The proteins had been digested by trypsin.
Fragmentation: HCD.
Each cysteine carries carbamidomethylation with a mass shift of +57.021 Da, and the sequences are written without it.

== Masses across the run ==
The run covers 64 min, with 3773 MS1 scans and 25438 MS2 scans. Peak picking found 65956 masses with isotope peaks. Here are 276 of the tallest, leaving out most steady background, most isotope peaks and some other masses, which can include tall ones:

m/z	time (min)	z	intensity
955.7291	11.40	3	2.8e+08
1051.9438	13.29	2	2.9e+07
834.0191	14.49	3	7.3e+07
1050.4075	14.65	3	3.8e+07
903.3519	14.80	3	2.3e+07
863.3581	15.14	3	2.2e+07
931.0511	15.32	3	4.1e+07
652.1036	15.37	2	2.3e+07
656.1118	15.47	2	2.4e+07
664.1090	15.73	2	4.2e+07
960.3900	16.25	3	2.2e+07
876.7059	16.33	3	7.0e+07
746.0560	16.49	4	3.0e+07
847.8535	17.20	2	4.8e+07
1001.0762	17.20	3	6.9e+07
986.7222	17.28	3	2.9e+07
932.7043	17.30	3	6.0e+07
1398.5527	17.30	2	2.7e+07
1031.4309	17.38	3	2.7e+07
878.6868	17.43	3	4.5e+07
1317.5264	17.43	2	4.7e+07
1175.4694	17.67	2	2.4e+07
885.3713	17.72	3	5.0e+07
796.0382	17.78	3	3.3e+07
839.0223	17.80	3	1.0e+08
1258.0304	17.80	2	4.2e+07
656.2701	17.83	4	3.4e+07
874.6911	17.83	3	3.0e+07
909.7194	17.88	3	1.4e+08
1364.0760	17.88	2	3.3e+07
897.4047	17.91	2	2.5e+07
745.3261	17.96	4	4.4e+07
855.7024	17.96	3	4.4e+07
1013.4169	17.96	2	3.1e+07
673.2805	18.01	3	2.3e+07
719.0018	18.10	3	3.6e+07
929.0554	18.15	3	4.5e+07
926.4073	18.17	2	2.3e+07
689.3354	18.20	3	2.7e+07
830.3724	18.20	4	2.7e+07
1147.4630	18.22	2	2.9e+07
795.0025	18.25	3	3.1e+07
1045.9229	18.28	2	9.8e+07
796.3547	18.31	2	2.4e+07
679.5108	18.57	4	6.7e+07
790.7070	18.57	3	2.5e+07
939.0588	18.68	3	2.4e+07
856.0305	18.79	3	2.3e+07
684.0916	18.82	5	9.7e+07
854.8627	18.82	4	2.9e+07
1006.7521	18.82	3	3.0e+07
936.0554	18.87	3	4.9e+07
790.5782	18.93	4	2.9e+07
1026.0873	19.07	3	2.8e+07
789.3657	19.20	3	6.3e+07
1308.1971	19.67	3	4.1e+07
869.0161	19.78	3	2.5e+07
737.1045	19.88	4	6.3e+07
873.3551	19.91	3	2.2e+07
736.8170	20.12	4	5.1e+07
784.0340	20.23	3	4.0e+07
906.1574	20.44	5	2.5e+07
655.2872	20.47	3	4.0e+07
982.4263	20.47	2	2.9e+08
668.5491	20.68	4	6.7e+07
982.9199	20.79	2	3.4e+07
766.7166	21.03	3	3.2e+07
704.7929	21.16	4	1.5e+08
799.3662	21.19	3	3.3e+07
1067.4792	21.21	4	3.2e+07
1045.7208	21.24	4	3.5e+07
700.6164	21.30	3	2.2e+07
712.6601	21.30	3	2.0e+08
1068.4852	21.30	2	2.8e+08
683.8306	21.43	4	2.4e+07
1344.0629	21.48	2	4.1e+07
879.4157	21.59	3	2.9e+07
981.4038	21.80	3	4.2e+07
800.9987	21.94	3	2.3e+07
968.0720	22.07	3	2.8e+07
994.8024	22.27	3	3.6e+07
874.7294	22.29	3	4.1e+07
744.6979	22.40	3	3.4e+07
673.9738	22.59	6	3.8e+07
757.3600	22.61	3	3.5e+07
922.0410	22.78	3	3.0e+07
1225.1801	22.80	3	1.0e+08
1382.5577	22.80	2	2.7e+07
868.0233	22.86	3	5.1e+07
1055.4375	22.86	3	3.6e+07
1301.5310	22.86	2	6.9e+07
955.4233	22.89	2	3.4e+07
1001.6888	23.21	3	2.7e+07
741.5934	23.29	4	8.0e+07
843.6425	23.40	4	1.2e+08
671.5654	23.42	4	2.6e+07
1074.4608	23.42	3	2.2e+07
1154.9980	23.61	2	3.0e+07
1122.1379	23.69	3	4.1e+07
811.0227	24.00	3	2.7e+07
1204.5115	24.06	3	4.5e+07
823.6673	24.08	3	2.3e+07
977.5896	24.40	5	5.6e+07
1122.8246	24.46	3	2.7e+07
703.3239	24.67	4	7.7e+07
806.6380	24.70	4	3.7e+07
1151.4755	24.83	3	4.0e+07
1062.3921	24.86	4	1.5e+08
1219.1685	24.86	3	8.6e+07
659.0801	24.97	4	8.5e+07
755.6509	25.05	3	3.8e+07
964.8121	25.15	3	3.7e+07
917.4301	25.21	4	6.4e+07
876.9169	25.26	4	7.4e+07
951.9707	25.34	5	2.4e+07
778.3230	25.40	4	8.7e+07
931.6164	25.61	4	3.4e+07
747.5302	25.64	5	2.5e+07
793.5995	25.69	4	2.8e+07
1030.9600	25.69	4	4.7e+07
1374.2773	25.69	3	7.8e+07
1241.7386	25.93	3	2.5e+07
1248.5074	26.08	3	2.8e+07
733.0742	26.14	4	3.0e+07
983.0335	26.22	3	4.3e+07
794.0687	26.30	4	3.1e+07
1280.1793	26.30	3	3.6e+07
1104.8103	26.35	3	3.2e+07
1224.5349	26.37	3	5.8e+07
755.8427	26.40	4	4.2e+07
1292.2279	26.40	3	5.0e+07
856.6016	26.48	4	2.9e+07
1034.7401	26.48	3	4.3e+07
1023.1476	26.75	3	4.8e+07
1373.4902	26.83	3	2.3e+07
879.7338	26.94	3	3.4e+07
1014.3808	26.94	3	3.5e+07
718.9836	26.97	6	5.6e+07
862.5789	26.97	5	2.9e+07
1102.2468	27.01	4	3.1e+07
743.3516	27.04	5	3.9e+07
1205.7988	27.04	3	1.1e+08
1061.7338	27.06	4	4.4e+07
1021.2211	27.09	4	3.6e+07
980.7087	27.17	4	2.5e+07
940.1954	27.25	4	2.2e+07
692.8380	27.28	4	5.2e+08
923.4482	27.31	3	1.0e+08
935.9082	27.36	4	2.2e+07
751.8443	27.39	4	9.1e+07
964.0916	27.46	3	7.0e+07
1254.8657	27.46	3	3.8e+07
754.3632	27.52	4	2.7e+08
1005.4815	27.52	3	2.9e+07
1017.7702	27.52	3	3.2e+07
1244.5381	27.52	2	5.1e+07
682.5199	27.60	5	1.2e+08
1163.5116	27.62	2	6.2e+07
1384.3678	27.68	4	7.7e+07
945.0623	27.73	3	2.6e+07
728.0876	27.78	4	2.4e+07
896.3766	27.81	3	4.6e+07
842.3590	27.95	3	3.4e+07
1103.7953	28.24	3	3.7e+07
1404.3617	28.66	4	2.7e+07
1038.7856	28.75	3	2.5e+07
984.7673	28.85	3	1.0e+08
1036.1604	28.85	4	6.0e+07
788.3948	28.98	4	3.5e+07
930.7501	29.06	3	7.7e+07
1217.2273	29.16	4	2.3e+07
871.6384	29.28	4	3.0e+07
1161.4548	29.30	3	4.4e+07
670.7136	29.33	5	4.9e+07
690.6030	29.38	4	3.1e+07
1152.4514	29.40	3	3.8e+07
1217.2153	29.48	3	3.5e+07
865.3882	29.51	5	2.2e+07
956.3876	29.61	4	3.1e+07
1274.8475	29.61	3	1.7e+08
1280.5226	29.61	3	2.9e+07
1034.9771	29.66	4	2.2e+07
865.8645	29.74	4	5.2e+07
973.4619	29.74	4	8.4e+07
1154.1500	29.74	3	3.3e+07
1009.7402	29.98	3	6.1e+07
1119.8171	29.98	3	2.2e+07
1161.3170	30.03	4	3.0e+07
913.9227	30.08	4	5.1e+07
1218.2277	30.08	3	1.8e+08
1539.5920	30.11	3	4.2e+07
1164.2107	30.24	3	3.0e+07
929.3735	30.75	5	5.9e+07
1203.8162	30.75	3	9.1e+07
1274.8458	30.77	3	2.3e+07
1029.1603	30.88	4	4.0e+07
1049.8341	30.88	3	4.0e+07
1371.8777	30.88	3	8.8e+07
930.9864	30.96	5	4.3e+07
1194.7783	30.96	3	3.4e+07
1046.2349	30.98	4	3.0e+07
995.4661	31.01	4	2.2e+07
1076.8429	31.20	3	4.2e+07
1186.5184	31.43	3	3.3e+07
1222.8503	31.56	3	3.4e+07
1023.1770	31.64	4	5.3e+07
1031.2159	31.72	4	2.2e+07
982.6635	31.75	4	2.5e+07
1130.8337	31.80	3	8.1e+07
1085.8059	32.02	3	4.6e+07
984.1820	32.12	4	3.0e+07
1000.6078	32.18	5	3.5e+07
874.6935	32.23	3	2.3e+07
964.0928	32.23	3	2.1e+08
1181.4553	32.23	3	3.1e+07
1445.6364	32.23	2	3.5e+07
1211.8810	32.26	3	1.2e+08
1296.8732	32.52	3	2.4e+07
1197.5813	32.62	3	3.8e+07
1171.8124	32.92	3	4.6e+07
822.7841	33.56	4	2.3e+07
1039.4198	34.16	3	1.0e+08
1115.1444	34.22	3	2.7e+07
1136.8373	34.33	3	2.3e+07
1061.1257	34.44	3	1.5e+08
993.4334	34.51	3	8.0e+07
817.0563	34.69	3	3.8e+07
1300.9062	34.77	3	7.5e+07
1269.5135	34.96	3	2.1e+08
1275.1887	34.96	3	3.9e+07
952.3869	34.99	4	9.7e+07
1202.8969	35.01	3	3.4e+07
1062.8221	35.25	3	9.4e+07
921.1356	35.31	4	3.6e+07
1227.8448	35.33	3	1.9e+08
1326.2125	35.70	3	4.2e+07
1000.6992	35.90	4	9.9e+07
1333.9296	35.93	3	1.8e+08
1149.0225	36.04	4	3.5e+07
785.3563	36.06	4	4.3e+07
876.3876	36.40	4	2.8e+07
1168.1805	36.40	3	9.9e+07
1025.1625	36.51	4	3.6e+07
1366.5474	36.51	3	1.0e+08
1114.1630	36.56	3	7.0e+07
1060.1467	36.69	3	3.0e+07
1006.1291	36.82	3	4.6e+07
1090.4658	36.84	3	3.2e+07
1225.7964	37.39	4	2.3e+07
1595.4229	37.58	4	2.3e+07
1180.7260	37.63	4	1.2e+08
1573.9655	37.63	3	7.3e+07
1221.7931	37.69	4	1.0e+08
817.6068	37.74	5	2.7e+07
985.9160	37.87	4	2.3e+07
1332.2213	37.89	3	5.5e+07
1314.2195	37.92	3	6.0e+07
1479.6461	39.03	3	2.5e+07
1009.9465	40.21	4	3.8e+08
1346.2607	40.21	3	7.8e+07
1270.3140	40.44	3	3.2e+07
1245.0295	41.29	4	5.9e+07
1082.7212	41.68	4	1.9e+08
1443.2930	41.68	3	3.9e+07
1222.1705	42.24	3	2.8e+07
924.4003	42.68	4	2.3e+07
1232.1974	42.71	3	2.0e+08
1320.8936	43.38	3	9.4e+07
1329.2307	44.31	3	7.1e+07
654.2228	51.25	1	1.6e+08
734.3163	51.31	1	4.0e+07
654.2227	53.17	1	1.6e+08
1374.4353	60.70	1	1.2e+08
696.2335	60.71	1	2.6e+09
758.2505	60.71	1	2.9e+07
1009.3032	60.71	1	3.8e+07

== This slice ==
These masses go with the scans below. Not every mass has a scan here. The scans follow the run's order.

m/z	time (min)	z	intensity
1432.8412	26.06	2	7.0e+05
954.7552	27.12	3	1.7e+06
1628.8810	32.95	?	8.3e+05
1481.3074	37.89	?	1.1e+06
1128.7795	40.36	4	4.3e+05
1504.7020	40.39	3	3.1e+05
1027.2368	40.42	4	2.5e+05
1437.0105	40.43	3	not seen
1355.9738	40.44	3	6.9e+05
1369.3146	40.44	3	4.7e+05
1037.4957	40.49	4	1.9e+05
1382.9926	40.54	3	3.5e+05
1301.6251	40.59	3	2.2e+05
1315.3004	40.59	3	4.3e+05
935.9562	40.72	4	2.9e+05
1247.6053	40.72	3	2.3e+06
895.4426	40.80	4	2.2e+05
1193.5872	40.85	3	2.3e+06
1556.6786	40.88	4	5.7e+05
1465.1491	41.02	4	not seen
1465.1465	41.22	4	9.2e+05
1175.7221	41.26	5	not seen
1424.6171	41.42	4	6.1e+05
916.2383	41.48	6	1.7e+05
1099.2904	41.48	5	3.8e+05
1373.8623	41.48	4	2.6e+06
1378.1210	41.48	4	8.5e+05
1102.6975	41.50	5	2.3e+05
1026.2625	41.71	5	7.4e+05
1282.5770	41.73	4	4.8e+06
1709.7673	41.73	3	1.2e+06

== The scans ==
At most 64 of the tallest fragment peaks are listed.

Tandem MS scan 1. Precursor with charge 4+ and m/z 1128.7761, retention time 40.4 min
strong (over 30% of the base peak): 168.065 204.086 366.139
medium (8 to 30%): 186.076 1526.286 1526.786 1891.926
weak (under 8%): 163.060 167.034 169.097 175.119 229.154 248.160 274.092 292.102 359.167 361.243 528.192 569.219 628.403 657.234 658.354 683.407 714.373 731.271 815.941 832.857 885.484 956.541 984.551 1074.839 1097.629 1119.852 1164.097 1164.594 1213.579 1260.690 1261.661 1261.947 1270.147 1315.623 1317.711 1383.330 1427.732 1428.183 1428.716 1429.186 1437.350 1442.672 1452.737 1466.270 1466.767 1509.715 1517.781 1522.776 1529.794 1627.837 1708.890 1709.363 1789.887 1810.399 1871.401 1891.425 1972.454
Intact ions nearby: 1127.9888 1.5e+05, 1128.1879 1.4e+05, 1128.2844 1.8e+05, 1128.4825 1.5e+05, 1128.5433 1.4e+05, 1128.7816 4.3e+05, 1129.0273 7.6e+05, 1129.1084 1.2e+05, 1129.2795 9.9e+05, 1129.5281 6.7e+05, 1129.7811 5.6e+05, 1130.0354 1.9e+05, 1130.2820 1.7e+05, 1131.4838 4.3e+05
Candidate sequences:
* RSDSVILNVLYGPDAPTISPLNTSYR, glycosylated (about 1664 Da of glycan, composition uncertain) (prob. 90%)
Matched peaks:
- ox HexNAc-2H2O, 168.065
- int AP, 169.097
- y1, 175.119
- ox HexNAc-H2O, 186.076
- ox HexNAc, 204.086
- b3, 359.167
- ox HexHexNAc, 366.139
- ox Hex2HexNAc, 528.192
- b6, 658.354
- b8, 885.484
- b9, 984.551
- b10, 1097.629
- b11, 1260.690
- b12, 1317.711
- Y1^2+, 1526.286
- Y1^2+ iso1, 1526.786
- b14, 1529.794
- Y2^2+, 1627.837
- Y4^2+, 1789.887

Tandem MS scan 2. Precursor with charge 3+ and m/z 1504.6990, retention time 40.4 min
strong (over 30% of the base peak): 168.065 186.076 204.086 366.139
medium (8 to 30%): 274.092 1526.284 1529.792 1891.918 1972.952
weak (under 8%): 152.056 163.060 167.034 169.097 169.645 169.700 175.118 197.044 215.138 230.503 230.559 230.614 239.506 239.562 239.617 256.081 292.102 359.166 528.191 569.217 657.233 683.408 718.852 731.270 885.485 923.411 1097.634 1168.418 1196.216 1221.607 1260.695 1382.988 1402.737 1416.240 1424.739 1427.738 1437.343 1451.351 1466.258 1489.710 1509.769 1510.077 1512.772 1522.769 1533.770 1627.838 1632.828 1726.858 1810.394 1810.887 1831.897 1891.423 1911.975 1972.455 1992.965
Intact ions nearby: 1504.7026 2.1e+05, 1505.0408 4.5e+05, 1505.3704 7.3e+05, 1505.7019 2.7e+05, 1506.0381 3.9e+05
Candidate sequences:
* RSDSVILNVLYGPDAPTISPLNTSYR with an N-glycan of about 1664 Da, composition not settled (prob. 90%)
Matched peaks:
- ox HexNAc-2H2O, 168.065
- int AP, 169.097
- y1, 175.118
- ox HexNAc-H2O, 186.076
- ox HexNAc, 204.086
- int TI, 215.138
- b3, 359.166
- ox HexHexNAc, 366.139
- ox Hex2HexNAc, 528.191
- b8, 885.485
- b10, 1097.634
- b11, 1260.695
- Y0^2+, 1424.739
- b14-17, 1512.772
- Y1^2+, 1526.284
- b14, 1529.792
- Y2^2+, 1627.838

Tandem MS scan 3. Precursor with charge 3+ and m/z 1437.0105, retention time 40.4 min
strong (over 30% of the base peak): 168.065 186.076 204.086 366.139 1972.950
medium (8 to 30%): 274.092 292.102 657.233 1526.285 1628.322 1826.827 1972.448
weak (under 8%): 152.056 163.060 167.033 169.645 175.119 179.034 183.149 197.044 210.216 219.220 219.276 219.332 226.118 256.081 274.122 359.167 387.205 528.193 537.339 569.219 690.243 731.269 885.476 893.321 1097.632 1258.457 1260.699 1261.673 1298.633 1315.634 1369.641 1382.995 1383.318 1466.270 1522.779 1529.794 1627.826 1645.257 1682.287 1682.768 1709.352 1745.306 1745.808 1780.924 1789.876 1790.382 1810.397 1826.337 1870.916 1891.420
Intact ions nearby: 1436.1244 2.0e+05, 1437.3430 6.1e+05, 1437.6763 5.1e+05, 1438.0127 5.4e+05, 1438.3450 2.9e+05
Candidate sequences:
* RSDSVILNVLYGPDAPTISPLNTSYR with an N-glycan of about 1461 Da, composition not settled (prob. 90%)
Matched peaks:
- ox HexNAc-2H2O, 168.065
- y1, 175.119
- ox HexNAc-H2O, 186.076
- ox HexNAc, 204.086
- b3, 359.167
- ox HexHexNAc, 366.139
- ox Hex2HexNAc, 528.193
- b8, 885.476
- b10, 1097.632
- b11, 1260.699
- Y1^2+, 1526.285
- b14, 1529.794
- Y2^2+, 1627.826
- Y2^2+ iso1, 1628.322
- b17-18, 1780.924
- Y4^2+, 1789.876
- Y4^2+ iso1, 1790.382
- Y5^2+, 1870.916

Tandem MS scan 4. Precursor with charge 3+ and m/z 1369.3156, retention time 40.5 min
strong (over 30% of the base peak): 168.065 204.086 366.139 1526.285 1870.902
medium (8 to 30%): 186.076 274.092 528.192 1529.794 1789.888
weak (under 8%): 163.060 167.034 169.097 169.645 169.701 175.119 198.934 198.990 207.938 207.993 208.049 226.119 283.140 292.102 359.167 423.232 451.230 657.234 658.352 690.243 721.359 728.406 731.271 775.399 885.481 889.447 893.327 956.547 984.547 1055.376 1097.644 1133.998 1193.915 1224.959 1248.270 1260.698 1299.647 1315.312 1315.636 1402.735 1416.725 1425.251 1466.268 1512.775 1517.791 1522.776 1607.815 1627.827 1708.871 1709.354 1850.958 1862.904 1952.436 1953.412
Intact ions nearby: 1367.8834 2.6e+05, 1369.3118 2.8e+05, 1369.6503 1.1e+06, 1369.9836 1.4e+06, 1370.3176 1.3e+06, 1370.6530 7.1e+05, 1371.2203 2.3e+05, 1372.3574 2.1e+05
Candidate sequences:
* RSDSVILNVLYGPDAPTISPLNTSYR, glycosylated (about 1257 Da of glycan, composition uncertain) (prob. 90%)
Matched peaks:
- ox HexNAc-2H2O, 168.065
- int AP, 169.097
- y1, 175.119
- ox HexNAc-H2O, 186.076
- ox HexNAc, 204.086
- b3, 359.167
- ox HexHexNAc, 366.139
- ox Hex2HexNAc, 528.192
- b6, 658.352
- b8, 885.481
- a9, 956.547
- b9, 984.547
- b11, 1260.698
- y13-18, 1416.725
- b14-17, 1512.775
- Y1^2+, 1526.285
- b14, 1529.794
- Y2^2+, 1627.827
- Y4^2+, 1789.888
- Y5^2+, 1870.902

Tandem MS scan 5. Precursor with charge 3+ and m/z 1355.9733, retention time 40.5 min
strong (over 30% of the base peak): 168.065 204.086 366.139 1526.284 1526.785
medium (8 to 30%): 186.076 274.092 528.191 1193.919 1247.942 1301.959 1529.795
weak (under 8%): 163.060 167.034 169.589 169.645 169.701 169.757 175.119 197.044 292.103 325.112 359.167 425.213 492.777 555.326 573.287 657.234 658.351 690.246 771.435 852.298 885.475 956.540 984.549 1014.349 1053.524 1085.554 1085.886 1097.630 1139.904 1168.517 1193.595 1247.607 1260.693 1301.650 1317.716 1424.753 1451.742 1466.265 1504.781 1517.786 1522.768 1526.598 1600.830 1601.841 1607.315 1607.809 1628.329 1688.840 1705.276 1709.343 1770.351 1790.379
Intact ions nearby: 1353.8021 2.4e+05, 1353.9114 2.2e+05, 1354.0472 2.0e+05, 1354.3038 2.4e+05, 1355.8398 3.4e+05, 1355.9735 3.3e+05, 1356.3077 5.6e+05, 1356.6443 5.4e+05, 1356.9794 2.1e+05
Candidate sequences:
* RSDSVILNVLYGPDAPTISPLNTSYR with an N-glycan of about 1216 Da, composition not settled, taking the precursor as the M+1 isotope peak (prob. 90%)
Matched peaks:
- ox HexNAc-2H2O, 168.065
- y1, 175.119
- ox HexNAc-H2O, 186.076
- ox HexNAc, 204.086
- b3, 359.167
- ox HexHexNAc, 366.139
- y3, 425.213
- b9^2+, 492.777
- ox Hex2HexNAc, 528.191
- b6, 658.351
- b7, 771.435
- b8, 885.475
- b9, 984.549
- Y2^3+, 1085.554
- Y2^3+ iso1, 1085.886
- b10, 1097.630
- Y4^3+, 1193.595
- Y5^3+, 1247.607
- Y5^3+ iso1, 1247.942
- b11, 1260.693
- b12, 1317.716
- Y0^2+, 1424.753
- Y1^2+, 1526.284
- Y1^2+ iso1, 1526.785
- b14, 1529.795
- b15, 1600.830
- b15 iso1, 1601.841

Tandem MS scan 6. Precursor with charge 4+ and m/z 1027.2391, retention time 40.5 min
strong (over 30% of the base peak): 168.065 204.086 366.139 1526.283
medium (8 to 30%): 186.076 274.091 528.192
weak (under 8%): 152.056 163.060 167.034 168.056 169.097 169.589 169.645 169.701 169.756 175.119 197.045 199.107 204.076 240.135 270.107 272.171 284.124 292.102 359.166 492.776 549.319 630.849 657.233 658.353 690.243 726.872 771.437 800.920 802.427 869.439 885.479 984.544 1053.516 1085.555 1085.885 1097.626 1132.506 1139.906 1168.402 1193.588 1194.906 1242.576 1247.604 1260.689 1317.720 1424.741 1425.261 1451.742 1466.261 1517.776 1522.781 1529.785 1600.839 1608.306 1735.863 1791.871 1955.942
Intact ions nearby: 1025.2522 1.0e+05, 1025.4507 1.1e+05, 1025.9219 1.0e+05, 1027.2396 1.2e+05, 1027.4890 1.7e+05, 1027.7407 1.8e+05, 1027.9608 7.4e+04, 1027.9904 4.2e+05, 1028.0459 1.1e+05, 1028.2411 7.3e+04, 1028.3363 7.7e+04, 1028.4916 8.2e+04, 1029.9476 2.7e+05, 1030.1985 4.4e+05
Candidate sequences:
* RSDSVILNVLYGPDAPTISPLNTSYR, glycosylated (about 1257 Da of glycan, composition uncertain) (prob. 90%)
Matched peaks:
- ox HexNAc-2H2O, 168.065
- int AP, 169.097
- y1, 175.119
- ox HexNAc-H2O, 186.076
- int PT, 199.107
- ox HexNAc, 204.086
- int GPD, 270.107
- int PDA, 284.124
- b3, 359.166
- ox HexHexNAc, 366.139
- b9^2+, 492.776
- ox Hex2HexNAc, 528.192
- b10^2+, 549.319
- b11^2+, 630.849
- b6, 658.353
- b7, 771.437
- b15^2+, 800.920
- b8, 885.479
- b9, 984.544
- Y2^3+, 1085.555
- Y2^3+ iso1, 1085.885
- b10, 1097.626
- Y4^3+, 1193.588
- Y5^3+, 1247.604
- b11, 1260.689
- b12, 1317.720
- Y0^2+, 1424.741
- Y1^2+, 1526.283
- b14, 1529.785
- b15, 1600.839

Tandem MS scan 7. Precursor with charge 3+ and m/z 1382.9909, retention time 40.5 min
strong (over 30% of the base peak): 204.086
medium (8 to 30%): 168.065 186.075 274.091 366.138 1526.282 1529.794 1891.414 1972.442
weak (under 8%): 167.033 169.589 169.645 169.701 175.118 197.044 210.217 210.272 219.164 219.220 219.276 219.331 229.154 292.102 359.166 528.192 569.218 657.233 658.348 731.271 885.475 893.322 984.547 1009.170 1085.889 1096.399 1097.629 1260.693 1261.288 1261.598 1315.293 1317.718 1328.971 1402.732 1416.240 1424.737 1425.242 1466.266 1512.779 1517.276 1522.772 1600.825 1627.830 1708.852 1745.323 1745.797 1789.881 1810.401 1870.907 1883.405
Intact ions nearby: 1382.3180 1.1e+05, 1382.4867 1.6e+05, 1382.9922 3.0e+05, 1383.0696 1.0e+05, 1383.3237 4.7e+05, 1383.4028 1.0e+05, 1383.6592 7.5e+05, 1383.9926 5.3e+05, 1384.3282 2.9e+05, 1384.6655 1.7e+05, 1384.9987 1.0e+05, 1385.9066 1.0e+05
Candidate sequences:
* RSDSVILNVLYGPDAPTISPLNTSYR with an N-glycan of about 1298 Da, composition not settled (prob. 90%)
Matched peaks:
- ox HexNAc-2H2O, 168.065
- y1, 175.118
- ox HexNAc-H2O, 186.075
- ox HexNAc, 204.086
- b3, 359.166
- ox HexHexNAc, 366.138
- ox Hex2HexNAc, 528.192
- b6, 658.348
- b8, 885.475
- b9, 984.547
- b10, 1097.629
- b11, 1260.693
- b12, 1317.718
- Y0^2+, 1424.737
- Y0^2+ iso1, 1425.242
- b14-17, 1512.779
- Y1^2+, 1526.282
- b14, 1529.794
- b15, 1600.825
- Y2^2+, 1627.830
- Y3^2+, 1708.852
- Y4^2+, 1789.881
- Y5^2+, 1870.907

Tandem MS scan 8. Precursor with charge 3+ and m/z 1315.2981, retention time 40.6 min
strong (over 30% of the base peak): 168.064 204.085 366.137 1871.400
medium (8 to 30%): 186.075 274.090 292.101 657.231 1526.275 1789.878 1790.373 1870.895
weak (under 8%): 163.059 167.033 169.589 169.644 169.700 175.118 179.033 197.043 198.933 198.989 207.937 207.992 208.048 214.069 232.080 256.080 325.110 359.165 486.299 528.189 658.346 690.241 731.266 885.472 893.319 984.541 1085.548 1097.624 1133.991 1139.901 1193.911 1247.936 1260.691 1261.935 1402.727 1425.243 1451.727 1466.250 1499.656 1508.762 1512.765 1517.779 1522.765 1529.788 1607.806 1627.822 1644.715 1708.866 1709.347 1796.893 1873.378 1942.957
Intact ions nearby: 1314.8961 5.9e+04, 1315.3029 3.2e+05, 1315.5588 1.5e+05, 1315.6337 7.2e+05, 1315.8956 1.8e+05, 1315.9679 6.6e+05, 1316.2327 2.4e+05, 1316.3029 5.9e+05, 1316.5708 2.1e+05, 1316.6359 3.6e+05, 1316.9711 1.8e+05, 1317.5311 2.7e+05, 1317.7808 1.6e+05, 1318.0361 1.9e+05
Candidate sequences:
* RSDSVILNVLYGPDAPTISPLNTSYR, glycosylated (about 1095 Da of glycan, composition uncertain) (prob. 90%)
Matched peaks:
- ox HexNAc-2H2O, 168.064
- y1, 175.118
- ox HexNAc-H2O, 186.075
- ox HexNAc, 204.085
- b3, 359.165
- ox HexHexNAc, 366.137
- ox Hex2HexNAc, 528.189
- b6, 658.346
- b8, 885.472
- b9, 984.541
- Y2^3+, 1085.548
- b10, 1097.624
- b11, 1260.691
- b14-17, 1512.765
- Y1^2+, 1526.275
- b14, 1529.788
- Y2^2+, 1627.822
- Y4^2+, 1789.878
- Y4^2+ iso1, 1790.373
- Y5^2+, 1870.895
- Y5^2+ iso1, 1871.400

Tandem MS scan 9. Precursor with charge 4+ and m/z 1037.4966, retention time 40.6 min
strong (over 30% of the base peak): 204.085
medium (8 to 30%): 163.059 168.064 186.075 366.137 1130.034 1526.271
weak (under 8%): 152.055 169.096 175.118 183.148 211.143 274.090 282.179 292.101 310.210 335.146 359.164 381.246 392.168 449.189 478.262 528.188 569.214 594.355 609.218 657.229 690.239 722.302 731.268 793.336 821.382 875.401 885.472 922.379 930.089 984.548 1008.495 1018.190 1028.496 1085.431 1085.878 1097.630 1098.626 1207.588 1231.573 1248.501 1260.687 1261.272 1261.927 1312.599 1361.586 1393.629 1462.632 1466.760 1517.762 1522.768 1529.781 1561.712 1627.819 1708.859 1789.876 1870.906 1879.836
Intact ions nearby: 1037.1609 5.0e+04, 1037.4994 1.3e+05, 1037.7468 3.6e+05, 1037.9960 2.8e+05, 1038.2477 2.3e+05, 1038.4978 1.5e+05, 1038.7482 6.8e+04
Candidate sequences:
* RSDSVILNVLYGPDAPTISPLNTSYR carrying about 1298 Da of N-glycan of unsettled composition (prob. 90%)
Matched peaks:
- ox HexNAc-2H2O, 168.064
- int AP, 169.096
- y1, 175.118
- int PL-28, 183.148
- ox HexNAc-H2O, 186.075
- ox HexNAc, 204.085
- int PL, 211.143
- b3, 359.164
- ox HexHexNAc, 366.137
- ox Hex2HexNAc, 528.188
- b8, 885.472
- b9, 984.548
- b10, 1097.630
- b10 iso1, 1098.626
- b11, 1260.687
- Y1^2+, 1526.271
- b14, 1529.781
- Y2^2+, 1627.819
- Y3^2+, 1708.859
- Y4^2+, 1789.876
- Y5^2+, 1870.906

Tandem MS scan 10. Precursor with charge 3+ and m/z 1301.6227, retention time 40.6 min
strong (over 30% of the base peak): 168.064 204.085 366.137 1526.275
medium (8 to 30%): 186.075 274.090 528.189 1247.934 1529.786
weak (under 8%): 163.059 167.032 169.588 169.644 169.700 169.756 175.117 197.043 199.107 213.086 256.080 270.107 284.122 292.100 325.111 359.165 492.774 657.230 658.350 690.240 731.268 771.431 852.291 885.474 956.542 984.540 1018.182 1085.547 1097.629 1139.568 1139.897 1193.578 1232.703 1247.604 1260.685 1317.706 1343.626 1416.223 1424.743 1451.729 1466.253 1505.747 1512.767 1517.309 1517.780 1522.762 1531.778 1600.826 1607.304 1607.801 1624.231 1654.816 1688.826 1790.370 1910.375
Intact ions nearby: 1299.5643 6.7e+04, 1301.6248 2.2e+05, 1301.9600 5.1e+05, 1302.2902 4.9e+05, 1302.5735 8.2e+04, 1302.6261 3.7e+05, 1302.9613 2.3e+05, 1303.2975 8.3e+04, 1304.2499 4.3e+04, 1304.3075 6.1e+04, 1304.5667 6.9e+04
Candidate sequences:
* RSDSVILNVLYGPDAPTISPLNTSYR, glycosylated (about 1054 Da of glycan, composition uncertain) (prob. 90%)
Matched peaks:
- ox HexNAc-2H2O, 168.064
- y1, 175.117
- ox HexNAc-H2O, 186.075
- int PT, 199.107
- ox HexNAc, 204.085
- int PD, 213.086
- int GPD, 270.107
- int PDA, 284.122
- b3, 359.165
- ox HexHexNAc, 366.137
- b9^2+, 492.774
- ox Hex2HexNAc, 528.189
- b6, 658.350
- b7, 771.431
- b8, 885.474
- a9, 956.542
- b9, 984.540
- Y2^3+, 1085.547
- b10, 1097.629
- Y3^3+, 1139.568
- Y3^3+ iso1, 1139.897
- Y4^3+, 1193.578
- Y5^3+, 1247.604
- Y5^3+ iso1, 1247.934
- b11, 1260.685
- b12, 1317.706
- Y0^2+, 1424.743
- b14-17, 1512.767
- Y1^2+, 1526.275
- b14, 1529.786
- y14, 1531.778
- b15, 1600.826

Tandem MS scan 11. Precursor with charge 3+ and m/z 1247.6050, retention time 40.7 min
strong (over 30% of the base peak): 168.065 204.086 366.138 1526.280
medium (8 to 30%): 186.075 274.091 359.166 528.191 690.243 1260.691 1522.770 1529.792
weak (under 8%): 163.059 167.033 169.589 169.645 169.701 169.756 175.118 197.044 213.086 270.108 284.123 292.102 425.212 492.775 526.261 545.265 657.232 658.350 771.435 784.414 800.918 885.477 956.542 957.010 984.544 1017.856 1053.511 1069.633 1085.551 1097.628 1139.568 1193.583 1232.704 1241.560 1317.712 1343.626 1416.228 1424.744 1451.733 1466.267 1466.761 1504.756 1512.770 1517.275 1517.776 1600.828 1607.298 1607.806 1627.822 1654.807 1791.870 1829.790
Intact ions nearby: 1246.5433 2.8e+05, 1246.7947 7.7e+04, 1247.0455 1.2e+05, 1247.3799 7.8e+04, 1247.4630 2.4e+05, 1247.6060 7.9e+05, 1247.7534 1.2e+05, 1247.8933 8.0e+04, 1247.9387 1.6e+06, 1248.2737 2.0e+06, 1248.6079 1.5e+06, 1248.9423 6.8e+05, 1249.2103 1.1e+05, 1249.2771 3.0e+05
Candidate sequences:
* RSDSVILNVLYGPDAPTISPLNTSYR carrying about 892 Da of N-glycan of unsettled composition (prob. 90%)
Matched peaks:
- ox HexNAc-2H2O, 168.065
- y1, 175.118
- ox HexNAc-H2O, 186.075
- ox HexNAc, 204.086
- int PD, 213.086
- int GPD, 270.108
- int PDA, 284.123
- b3, 359.166
- ox HexHexNAc, 366.138
- y3, 425.212
- b9^2+, 492.775
- y4, 526.261
- ox Hex2HexNAc, 528.191
- b5, 545.265
- b6, 658.350
- b7, 771.435
- b15^2+, 800.918
- b8, 885.477
- b9, 984.544
- Y1^3+, 1017.856
- a10, 1069.633
- Y2^3+, 1085.551
- b10, 1097.628
- Y3^3+, 1139.568
- Y4^3+, 1193.583
- a11, 1232.704
- b11, 1260.691
- b12, 1317.712
- Y0^2+, 1424.744
- b14-17, 1512.770
- Y1^2+, 1526.280
- b14, 1529.792
- b15, 1600.828
- Y2^2+, 1627.822

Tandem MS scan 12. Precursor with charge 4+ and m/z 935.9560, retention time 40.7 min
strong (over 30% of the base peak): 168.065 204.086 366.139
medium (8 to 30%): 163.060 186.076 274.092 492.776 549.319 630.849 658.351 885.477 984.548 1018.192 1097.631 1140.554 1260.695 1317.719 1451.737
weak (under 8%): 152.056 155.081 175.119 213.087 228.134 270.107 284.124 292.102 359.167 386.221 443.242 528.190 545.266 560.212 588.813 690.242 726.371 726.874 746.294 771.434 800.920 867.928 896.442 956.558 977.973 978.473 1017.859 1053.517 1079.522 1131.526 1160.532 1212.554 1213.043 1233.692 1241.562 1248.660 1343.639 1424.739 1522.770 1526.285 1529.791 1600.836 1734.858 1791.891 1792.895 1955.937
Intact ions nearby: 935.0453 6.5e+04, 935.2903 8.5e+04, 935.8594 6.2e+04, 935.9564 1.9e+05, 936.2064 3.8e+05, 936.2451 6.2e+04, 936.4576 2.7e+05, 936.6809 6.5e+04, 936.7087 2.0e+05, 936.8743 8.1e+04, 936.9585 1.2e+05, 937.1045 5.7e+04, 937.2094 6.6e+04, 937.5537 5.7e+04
Candidate sequences:
* RSDSVILNVLYGPDAPTISPLNTSYR, glycosylated (about 892 Da of glycan, composition uncertain) (prob. 90%)
Matched peaks:
- int GP, 155.081
- ox HexNAc-2H2O, 168.065
- y1, 175.119
- ox HexNAc-H2O, 186.076
- ox HexNAc, 204.086
- int PD, 213.087
- int LN, 228.134
- int GPD, 270.107
- int PDA, 284.124
- b3, 359.167
- ox HexHexNAc, 366.139
- b7^2+, 386.221
- b8^2+, 443.242
- b9^2+, 492.776
- ox Hex2HexNAc, 528.190
- b5, 545.266
- b10^2+, 549.319
- b11^2+, 630.849
- b6, 658.351
- b7, 771.434
- b15^2+, 800.920
- b8, 885.477
- a9, 956.558
- b9, 984.548
- Y1^3+, 1017.859
- Y1^3+ iso1, 1018.192
- b10, 1097.631
- y11, 1248.660
- b11, 1260.695
- b12, 1317.719
- Y0^2+, 1424.739
- Y1^2+, 1526.285
- b14, 1529.791
- b15, 1600.836

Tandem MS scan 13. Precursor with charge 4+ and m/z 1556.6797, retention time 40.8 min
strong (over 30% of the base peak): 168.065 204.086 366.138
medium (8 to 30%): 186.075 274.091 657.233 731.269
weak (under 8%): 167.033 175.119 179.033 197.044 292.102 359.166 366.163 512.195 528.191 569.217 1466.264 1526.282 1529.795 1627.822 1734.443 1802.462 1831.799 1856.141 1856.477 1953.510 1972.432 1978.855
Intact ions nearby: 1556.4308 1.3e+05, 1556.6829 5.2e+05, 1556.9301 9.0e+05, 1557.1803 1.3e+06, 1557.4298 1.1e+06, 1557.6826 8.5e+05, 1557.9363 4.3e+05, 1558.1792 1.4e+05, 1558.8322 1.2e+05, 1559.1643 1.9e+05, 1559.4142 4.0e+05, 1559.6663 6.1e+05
Candidate sequences: unknown

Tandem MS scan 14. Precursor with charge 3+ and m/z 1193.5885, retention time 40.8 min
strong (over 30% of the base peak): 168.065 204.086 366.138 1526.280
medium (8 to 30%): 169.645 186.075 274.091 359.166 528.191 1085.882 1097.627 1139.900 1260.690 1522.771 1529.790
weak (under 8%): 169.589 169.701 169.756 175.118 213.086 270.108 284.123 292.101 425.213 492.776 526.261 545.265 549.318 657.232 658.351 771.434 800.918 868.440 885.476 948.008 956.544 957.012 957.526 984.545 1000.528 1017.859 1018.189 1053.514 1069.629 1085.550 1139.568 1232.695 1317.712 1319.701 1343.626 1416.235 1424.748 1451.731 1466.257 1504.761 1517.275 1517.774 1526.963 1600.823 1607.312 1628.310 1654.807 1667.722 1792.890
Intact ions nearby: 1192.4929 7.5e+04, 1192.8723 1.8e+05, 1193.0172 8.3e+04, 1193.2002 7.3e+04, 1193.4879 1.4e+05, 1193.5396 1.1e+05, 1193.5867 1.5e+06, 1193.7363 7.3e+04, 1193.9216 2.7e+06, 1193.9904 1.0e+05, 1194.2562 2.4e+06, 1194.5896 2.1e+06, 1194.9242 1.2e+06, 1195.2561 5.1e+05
Candidate sequences:
* RSDSVILNVLYGPDAPTISPLNTSYR with an N-glycan of about 730 Da, composition not settled (prob. 90%)
Matched peaks:
- ox HexNAc-2H2O, 168.065
- y1, 175.118
- ox HexNAc-H2O, 186.075
- ox HexNAc, 204.086
- int PD, 213.086
- int GPD, 270.108
- int PDA, 284.123
- b3, 359.166
- ox HexHexNAc, 366.138
- y3, 425.213
- b9^2+, 492.776
- y4, 526.261
- ox Hex2HexNAc, 528.191
- b5, 545.265
- b10^2+, 549.318
- b6, 658.351
- b7, 771.434
- b15^2+, 800.918
- b8, 885.476
- a9, 956.544
- b9, 984.545
- Y1^3+, 1017.859
- Y1^3+ iso1, 1018.189
- a10, 1069.629
- Y2^3+, 1085.550
- Y2^3+ iso1, 1085.882
- b10, 1097.627
- Y3^3+, 1139.568
- Y3^3+ iso1, 1139.900
- a11, 1232.695
- b11, 1260.690
- b12, 1317.712
- y12, 1319.701
- Y0^2+, 1424.748
- Y1^2+, 1526.280
- b14, 1529.790
- b15, 1600.823

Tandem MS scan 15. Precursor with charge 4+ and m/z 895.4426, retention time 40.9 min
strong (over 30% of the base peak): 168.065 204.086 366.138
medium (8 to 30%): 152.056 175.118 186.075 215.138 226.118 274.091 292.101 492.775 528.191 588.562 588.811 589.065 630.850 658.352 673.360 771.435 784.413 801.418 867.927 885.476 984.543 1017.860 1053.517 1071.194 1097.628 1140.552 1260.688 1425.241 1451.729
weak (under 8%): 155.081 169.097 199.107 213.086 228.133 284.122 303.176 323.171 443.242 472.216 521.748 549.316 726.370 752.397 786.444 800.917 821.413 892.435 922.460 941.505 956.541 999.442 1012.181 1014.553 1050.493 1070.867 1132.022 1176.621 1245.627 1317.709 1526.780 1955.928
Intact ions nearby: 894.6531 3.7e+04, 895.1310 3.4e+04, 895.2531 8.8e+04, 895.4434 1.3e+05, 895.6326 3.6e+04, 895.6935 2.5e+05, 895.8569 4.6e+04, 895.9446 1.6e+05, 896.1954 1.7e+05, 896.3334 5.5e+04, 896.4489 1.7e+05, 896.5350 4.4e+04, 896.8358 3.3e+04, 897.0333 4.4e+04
Candidate sequences: unknown

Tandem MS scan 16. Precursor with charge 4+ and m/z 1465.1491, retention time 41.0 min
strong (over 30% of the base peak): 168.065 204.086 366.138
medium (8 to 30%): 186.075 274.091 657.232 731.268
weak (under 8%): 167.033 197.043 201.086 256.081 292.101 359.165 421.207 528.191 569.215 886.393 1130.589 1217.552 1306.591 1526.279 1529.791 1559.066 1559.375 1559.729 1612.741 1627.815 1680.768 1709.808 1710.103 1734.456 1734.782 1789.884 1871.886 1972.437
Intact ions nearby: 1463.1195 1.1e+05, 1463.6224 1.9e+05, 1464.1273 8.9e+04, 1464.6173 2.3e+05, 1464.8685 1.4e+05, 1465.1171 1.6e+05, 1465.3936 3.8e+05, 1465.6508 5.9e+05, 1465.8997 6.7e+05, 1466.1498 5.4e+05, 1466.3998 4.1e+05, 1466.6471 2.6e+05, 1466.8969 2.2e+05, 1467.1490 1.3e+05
Candidate sequences: no confident match

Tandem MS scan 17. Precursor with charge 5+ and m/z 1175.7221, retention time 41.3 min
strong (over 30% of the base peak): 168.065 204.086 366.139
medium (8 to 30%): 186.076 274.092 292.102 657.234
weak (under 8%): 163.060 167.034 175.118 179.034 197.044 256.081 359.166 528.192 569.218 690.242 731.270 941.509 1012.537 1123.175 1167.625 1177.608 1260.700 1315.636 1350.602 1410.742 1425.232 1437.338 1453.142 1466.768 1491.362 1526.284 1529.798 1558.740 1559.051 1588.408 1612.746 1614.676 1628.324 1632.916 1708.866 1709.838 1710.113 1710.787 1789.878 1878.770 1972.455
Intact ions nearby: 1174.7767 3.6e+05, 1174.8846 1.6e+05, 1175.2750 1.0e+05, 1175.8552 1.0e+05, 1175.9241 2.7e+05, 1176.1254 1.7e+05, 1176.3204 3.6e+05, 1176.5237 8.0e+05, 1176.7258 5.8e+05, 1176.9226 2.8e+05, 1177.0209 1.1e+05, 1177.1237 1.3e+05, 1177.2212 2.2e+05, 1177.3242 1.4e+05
Candidate sequences: no confident match

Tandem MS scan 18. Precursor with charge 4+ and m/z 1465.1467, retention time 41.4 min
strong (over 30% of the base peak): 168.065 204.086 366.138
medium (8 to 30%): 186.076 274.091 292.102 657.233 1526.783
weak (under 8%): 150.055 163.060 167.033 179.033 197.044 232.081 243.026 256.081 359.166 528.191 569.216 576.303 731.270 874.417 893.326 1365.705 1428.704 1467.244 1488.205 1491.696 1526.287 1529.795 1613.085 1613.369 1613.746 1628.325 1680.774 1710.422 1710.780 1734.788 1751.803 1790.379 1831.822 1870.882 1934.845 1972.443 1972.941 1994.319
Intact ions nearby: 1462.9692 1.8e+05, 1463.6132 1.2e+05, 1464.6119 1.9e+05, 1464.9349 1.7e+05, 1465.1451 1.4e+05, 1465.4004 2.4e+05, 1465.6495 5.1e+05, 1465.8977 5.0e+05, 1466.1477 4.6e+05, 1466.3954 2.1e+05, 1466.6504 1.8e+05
Candidate sequences: unknown

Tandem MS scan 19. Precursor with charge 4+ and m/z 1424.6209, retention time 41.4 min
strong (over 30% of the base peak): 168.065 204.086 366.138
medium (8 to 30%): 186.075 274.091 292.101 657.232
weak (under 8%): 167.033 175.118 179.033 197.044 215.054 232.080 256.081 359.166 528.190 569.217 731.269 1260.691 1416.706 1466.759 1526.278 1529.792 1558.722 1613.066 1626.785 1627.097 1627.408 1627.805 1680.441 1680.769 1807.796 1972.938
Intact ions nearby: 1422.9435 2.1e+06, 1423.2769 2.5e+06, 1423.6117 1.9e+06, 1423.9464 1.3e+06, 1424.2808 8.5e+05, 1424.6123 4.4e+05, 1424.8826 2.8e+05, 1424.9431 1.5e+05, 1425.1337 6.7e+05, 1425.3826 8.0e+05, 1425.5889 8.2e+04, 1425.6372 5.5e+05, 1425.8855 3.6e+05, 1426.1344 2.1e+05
Candidate sequences: unknown

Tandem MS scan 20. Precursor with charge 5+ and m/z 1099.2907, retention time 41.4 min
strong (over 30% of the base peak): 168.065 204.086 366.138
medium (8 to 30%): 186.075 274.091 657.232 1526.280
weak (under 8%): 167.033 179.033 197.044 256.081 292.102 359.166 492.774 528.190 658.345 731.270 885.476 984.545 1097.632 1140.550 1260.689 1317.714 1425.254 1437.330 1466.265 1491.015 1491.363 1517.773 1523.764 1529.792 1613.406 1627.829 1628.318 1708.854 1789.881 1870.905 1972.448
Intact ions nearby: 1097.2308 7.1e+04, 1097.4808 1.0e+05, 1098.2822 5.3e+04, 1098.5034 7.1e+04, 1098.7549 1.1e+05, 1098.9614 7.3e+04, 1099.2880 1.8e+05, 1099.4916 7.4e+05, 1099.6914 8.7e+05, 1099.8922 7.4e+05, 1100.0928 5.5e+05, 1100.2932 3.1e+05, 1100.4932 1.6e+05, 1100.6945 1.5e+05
Candidate sequences:
* RSDSVILNVLYGPDAPTISPLN(+2643.94)TSYR (prob. 90%)
Matched peaks:
- ox HexNAc-2H2O, 168.065
- ox HexNAc-H2O, 186.075
- ox HexNAc, 204.086
- ox NeuAc-H2O, 274.091
- ox NeuAc, 292.102
- b3, 359.166
- ox HexHexNAc, 366.138
- b9^2+, 492.774
- ox Hex2HexNAc, 528.190
- ox HexHexNAcNeuAc, 657.232
- b6, 658.345
- b8, 885.476
- b9, 984.545
- b10, 1097.632
- b11, 1260.689
- b12, 1317.714
- Y1^2+, 1526.280
- b14, 1529.792
- Y2^2+, 1627.829
- Y2^2+ iso1, 1628.318
- Y3^2+, 1708.854
- Y4^2+, 1789.881
- Y5^2+, 1870.905

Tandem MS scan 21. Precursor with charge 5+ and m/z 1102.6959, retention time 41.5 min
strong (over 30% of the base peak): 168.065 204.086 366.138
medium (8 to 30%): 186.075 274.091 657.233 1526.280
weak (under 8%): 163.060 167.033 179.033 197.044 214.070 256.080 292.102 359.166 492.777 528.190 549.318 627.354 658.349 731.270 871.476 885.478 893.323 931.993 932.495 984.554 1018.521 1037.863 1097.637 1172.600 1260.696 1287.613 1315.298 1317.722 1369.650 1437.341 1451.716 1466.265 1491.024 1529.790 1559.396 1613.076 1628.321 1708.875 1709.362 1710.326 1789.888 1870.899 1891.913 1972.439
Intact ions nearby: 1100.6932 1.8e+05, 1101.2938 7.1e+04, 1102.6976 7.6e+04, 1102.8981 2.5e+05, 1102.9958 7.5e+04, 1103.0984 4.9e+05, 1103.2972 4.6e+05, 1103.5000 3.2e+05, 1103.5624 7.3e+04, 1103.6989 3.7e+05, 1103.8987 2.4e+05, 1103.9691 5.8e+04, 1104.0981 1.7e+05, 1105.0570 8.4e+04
Candidate sequences:
* RSDSVILNVLYGPDAPTISPLNTSYR plus an N-glycan near 2661 Da; its composition is open (prob. 90%)
Matched peaks:
- ox HexNAc-2H2O, 168.065
- ox HexNAc-H2O, 186.075
- ox HexNAc, 204.086
- b3, 359.166
- ox HexHexNAc, 366.138
- b9^2+, 492.777
- ox Hex2HexNAc, 528.190
- b10^2+, 549.318
- b6, 658.349
- b8, 885.478
- b9, 984.554
- b10, 1097.637
- b11, 1260.696
- b12, 1317.722
- Y1^2+, 1526.280
- b14, 1529.790
- Y3^2+, 1708.875
- Y4^2+, 1789.888
- Y5^2+, 1870.899

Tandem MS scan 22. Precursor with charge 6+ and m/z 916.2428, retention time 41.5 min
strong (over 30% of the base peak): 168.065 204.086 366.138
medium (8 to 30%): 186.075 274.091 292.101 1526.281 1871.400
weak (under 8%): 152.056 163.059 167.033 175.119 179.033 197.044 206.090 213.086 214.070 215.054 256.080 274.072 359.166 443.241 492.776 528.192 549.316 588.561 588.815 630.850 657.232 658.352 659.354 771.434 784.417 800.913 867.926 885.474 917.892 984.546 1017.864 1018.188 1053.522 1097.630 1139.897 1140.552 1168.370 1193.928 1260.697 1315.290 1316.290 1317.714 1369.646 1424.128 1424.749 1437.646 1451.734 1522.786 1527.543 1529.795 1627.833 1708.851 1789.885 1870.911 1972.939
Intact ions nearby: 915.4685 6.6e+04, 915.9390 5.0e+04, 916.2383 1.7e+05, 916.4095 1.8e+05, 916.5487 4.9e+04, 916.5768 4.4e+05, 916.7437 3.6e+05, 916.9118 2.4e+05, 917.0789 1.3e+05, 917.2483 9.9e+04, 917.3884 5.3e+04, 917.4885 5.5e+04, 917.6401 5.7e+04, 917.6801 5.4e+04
Candidate sequences:
* RSDSVILNVLYGPDAPTISPLN(+2643.94)TSYR (prob. 90%)
Matched peaks:
- ox HexNAc-2H2O, 168.065
- y1, 175.119
- ox HexNAc-H2O, 186.075
- ox HexNAc, 204.086
- int PD, 213.086
- ox NeuAc-H2O, 274.091
- ox NeuAc, 292.101
- b3, 359.166
- ox HexHexNAc, 366.138
- b8^2+, 443.241
- b9^2+, 492.776
- ox Hex2HexNAc, 528.192
- b10^2+, 549.316
- b11^2+, 630.850
- ox HexHexNAcNeuAc, 657.232
- b6, 658.352
- b12^2+, 659.354
- b7, 771.434
- b15^2+, 800.913
- y16-17^2+, 867.926
- b8, 885.474
- b9, 984.546
- Y1^3+, 1017.864
- b10, 1097.630
- b11, 1260.697
- b12, 1317.714
- Y0^2+, 1424.749
- Y1^2+, 1526.281
- b14, 1529.795
- Y2^2+, 1627.833
- Y3^2+, 1708.851
- Y4^2+, 1789.885
- Y5^2+, 1870.911
- Y5^2+ iso1, 1871.400

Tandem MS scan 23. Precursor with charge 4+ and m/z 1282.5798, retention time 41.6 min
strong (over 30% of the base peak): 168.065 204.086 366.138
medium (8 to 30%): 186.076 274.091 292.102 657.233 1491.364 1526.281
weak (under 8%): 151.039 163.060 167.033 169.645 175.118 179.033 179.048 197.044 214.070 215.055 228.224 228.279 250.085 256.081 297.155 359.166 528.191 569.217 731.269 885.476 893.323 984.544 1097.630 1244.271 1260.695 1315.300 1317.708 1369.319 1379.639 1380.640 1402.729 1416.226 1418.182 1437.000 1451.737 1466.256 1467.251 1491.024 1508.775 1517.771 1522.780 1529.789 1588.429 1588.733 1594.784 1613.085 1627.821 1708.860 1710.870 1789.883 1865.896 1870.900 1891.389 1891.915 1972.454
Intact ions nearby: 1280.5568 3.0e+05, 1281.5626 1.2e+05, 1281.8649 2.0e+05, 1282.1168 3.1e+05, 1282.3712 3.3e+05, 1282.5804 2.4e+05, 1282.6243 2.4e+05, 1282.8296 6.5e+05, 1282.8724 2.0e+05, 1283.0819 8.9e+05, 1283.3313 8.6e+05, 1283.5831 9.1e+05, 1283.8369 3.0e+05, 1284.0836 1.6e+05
Candidate sequences:
* RSDSVILNVLYGPDAPTISPLN(+2278.81)TSYR (prob. 90%)
Matched peaks:
- ox HexNAc-2H2O, 168.065
- y1, 175.118
- ox HexNAc-H2O, 186.076
- ox HexNAc, 204.086
- ox NeuAc-H2O, 274.091
- ox NeuAc, 292.102
- b3, 359.166
- ox HexHexNAc, 366.138
- ox Hex2HexNAc, 528.191
- ox HexHexNAcNeuAc, 657.233
- b8, 885.476
- b9, 984.544
- b10, 1097.630
- b11, 1260.695
- b12, 1317.708
- Y1^2+, 1526.281
- b14, 1529.789
- Y2^2+, 1627.821
- Y3^2+, 1708.860
- Y4^2+, 1789.883
- Y5^2+, 1870.900

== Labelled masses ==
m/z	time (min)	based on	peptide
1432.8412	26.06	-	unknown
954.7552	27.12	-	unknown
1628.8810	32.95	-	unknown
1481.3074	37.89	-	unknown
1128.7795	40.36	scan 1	RSDSVILNVLYGPDAPTISPLNTSYR with an N-glycan of about 1664 Da, composition not settled
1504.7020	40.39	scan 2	RSDSVILNVLYGPDAPTISPLNTSYR, glycosylated (about 1664 Da of glycan, composition uncertain)
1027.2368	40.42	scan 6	RSDSVILNVLYGPDAPTISPLNTSYR carrying about 1257 Da of N-glycan of unsettled composition
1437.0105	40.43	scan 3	RSDSVILNVLYGPDAPTISPLNTSYR plus an N-glycan near 1461 Da; its composition is open
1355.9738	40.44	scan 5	RSDSVILNVLYGPDAPTISPLNTSYR carrying about 1216 Da of N-glycan of unsettled composition, taking the precursor as the M+1 isotope peak
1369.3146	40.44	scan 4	RSDSVILNVLYGPDAPTISPLNTSYR, glycosylated (about 1257 Da of glycan, composition uncertain)
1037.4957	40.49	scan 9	RSDSVILNVLYGPDAPTISPLNTSYR, glycosylated (about 1298 Da of glycan, composition uncertain)
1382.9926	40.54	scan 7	RSDSVILNVLYGPDAPTISPLNTSYR with an N-glycan of about 1298 Da, composition not settled
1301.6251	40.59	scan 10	RSDSVILNVLYGPDAPTISPLNTSYR with an N-glycan of about 1054 Da, composition not settled
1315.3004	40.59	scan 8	RSDSVILNVLYGPDAPTISPLNTSYR with an N-glycan of about 1095 Da, composition not settled
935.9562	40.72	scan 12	RSDSVILNVLYGPDAPTISPLNTSYR, glycosylated (about 892 Da of glycan, composition uncertain)
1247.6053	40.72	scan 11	RSDSVILNVLYGPDAPTISPLNTSYR, glycosylated (about 892 Da of glycan, composition uncertain)
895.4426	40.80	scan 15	unknown
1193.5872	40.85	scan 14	RSDSVILNVLYGPDAPTISPLNTSYR, glycosylated (about 730 Da of glycan, composition uncertain)
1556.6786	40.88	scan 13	unknown
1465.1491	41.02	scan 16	unknown
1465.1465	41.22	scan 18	unknown
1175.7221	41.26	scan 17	unknown
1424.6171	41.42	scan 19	unknown
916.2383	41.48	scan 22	RSDSVILNVLYGPDAPTISPLN(+2643.94)TSYR
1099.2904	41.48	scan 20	RSDSVILNVLYGPDAPTISPLN(+2643.94)TSYR
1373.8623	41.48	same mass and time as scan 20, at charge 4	RSDSVILNVLYGPDAPTISPLN(+2643.94)TSYR
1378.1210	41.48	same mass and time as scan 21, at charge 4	RSDSVILNVLYGPDAPTISPLNTSYR, glycosylated (about 2661 Da of glycan, composition uncertain)
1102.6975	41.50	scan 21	RSDSVILNVLYGPDAPTISPLNTSYR with an N-glycan of about 2661 Da, composition not settled
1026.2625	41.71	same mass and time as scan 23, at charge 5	RSDSVILNVLYGPDAPTISPLN(+2278.81)TSYR
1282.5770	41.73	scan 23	RSDSVILNVLYGPDAPTISPLN(+2278.81)TSYR
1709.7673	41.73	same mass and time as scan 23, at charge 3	RSDSVILNVLYGPDAPTISPLN(+2278.81)TSYR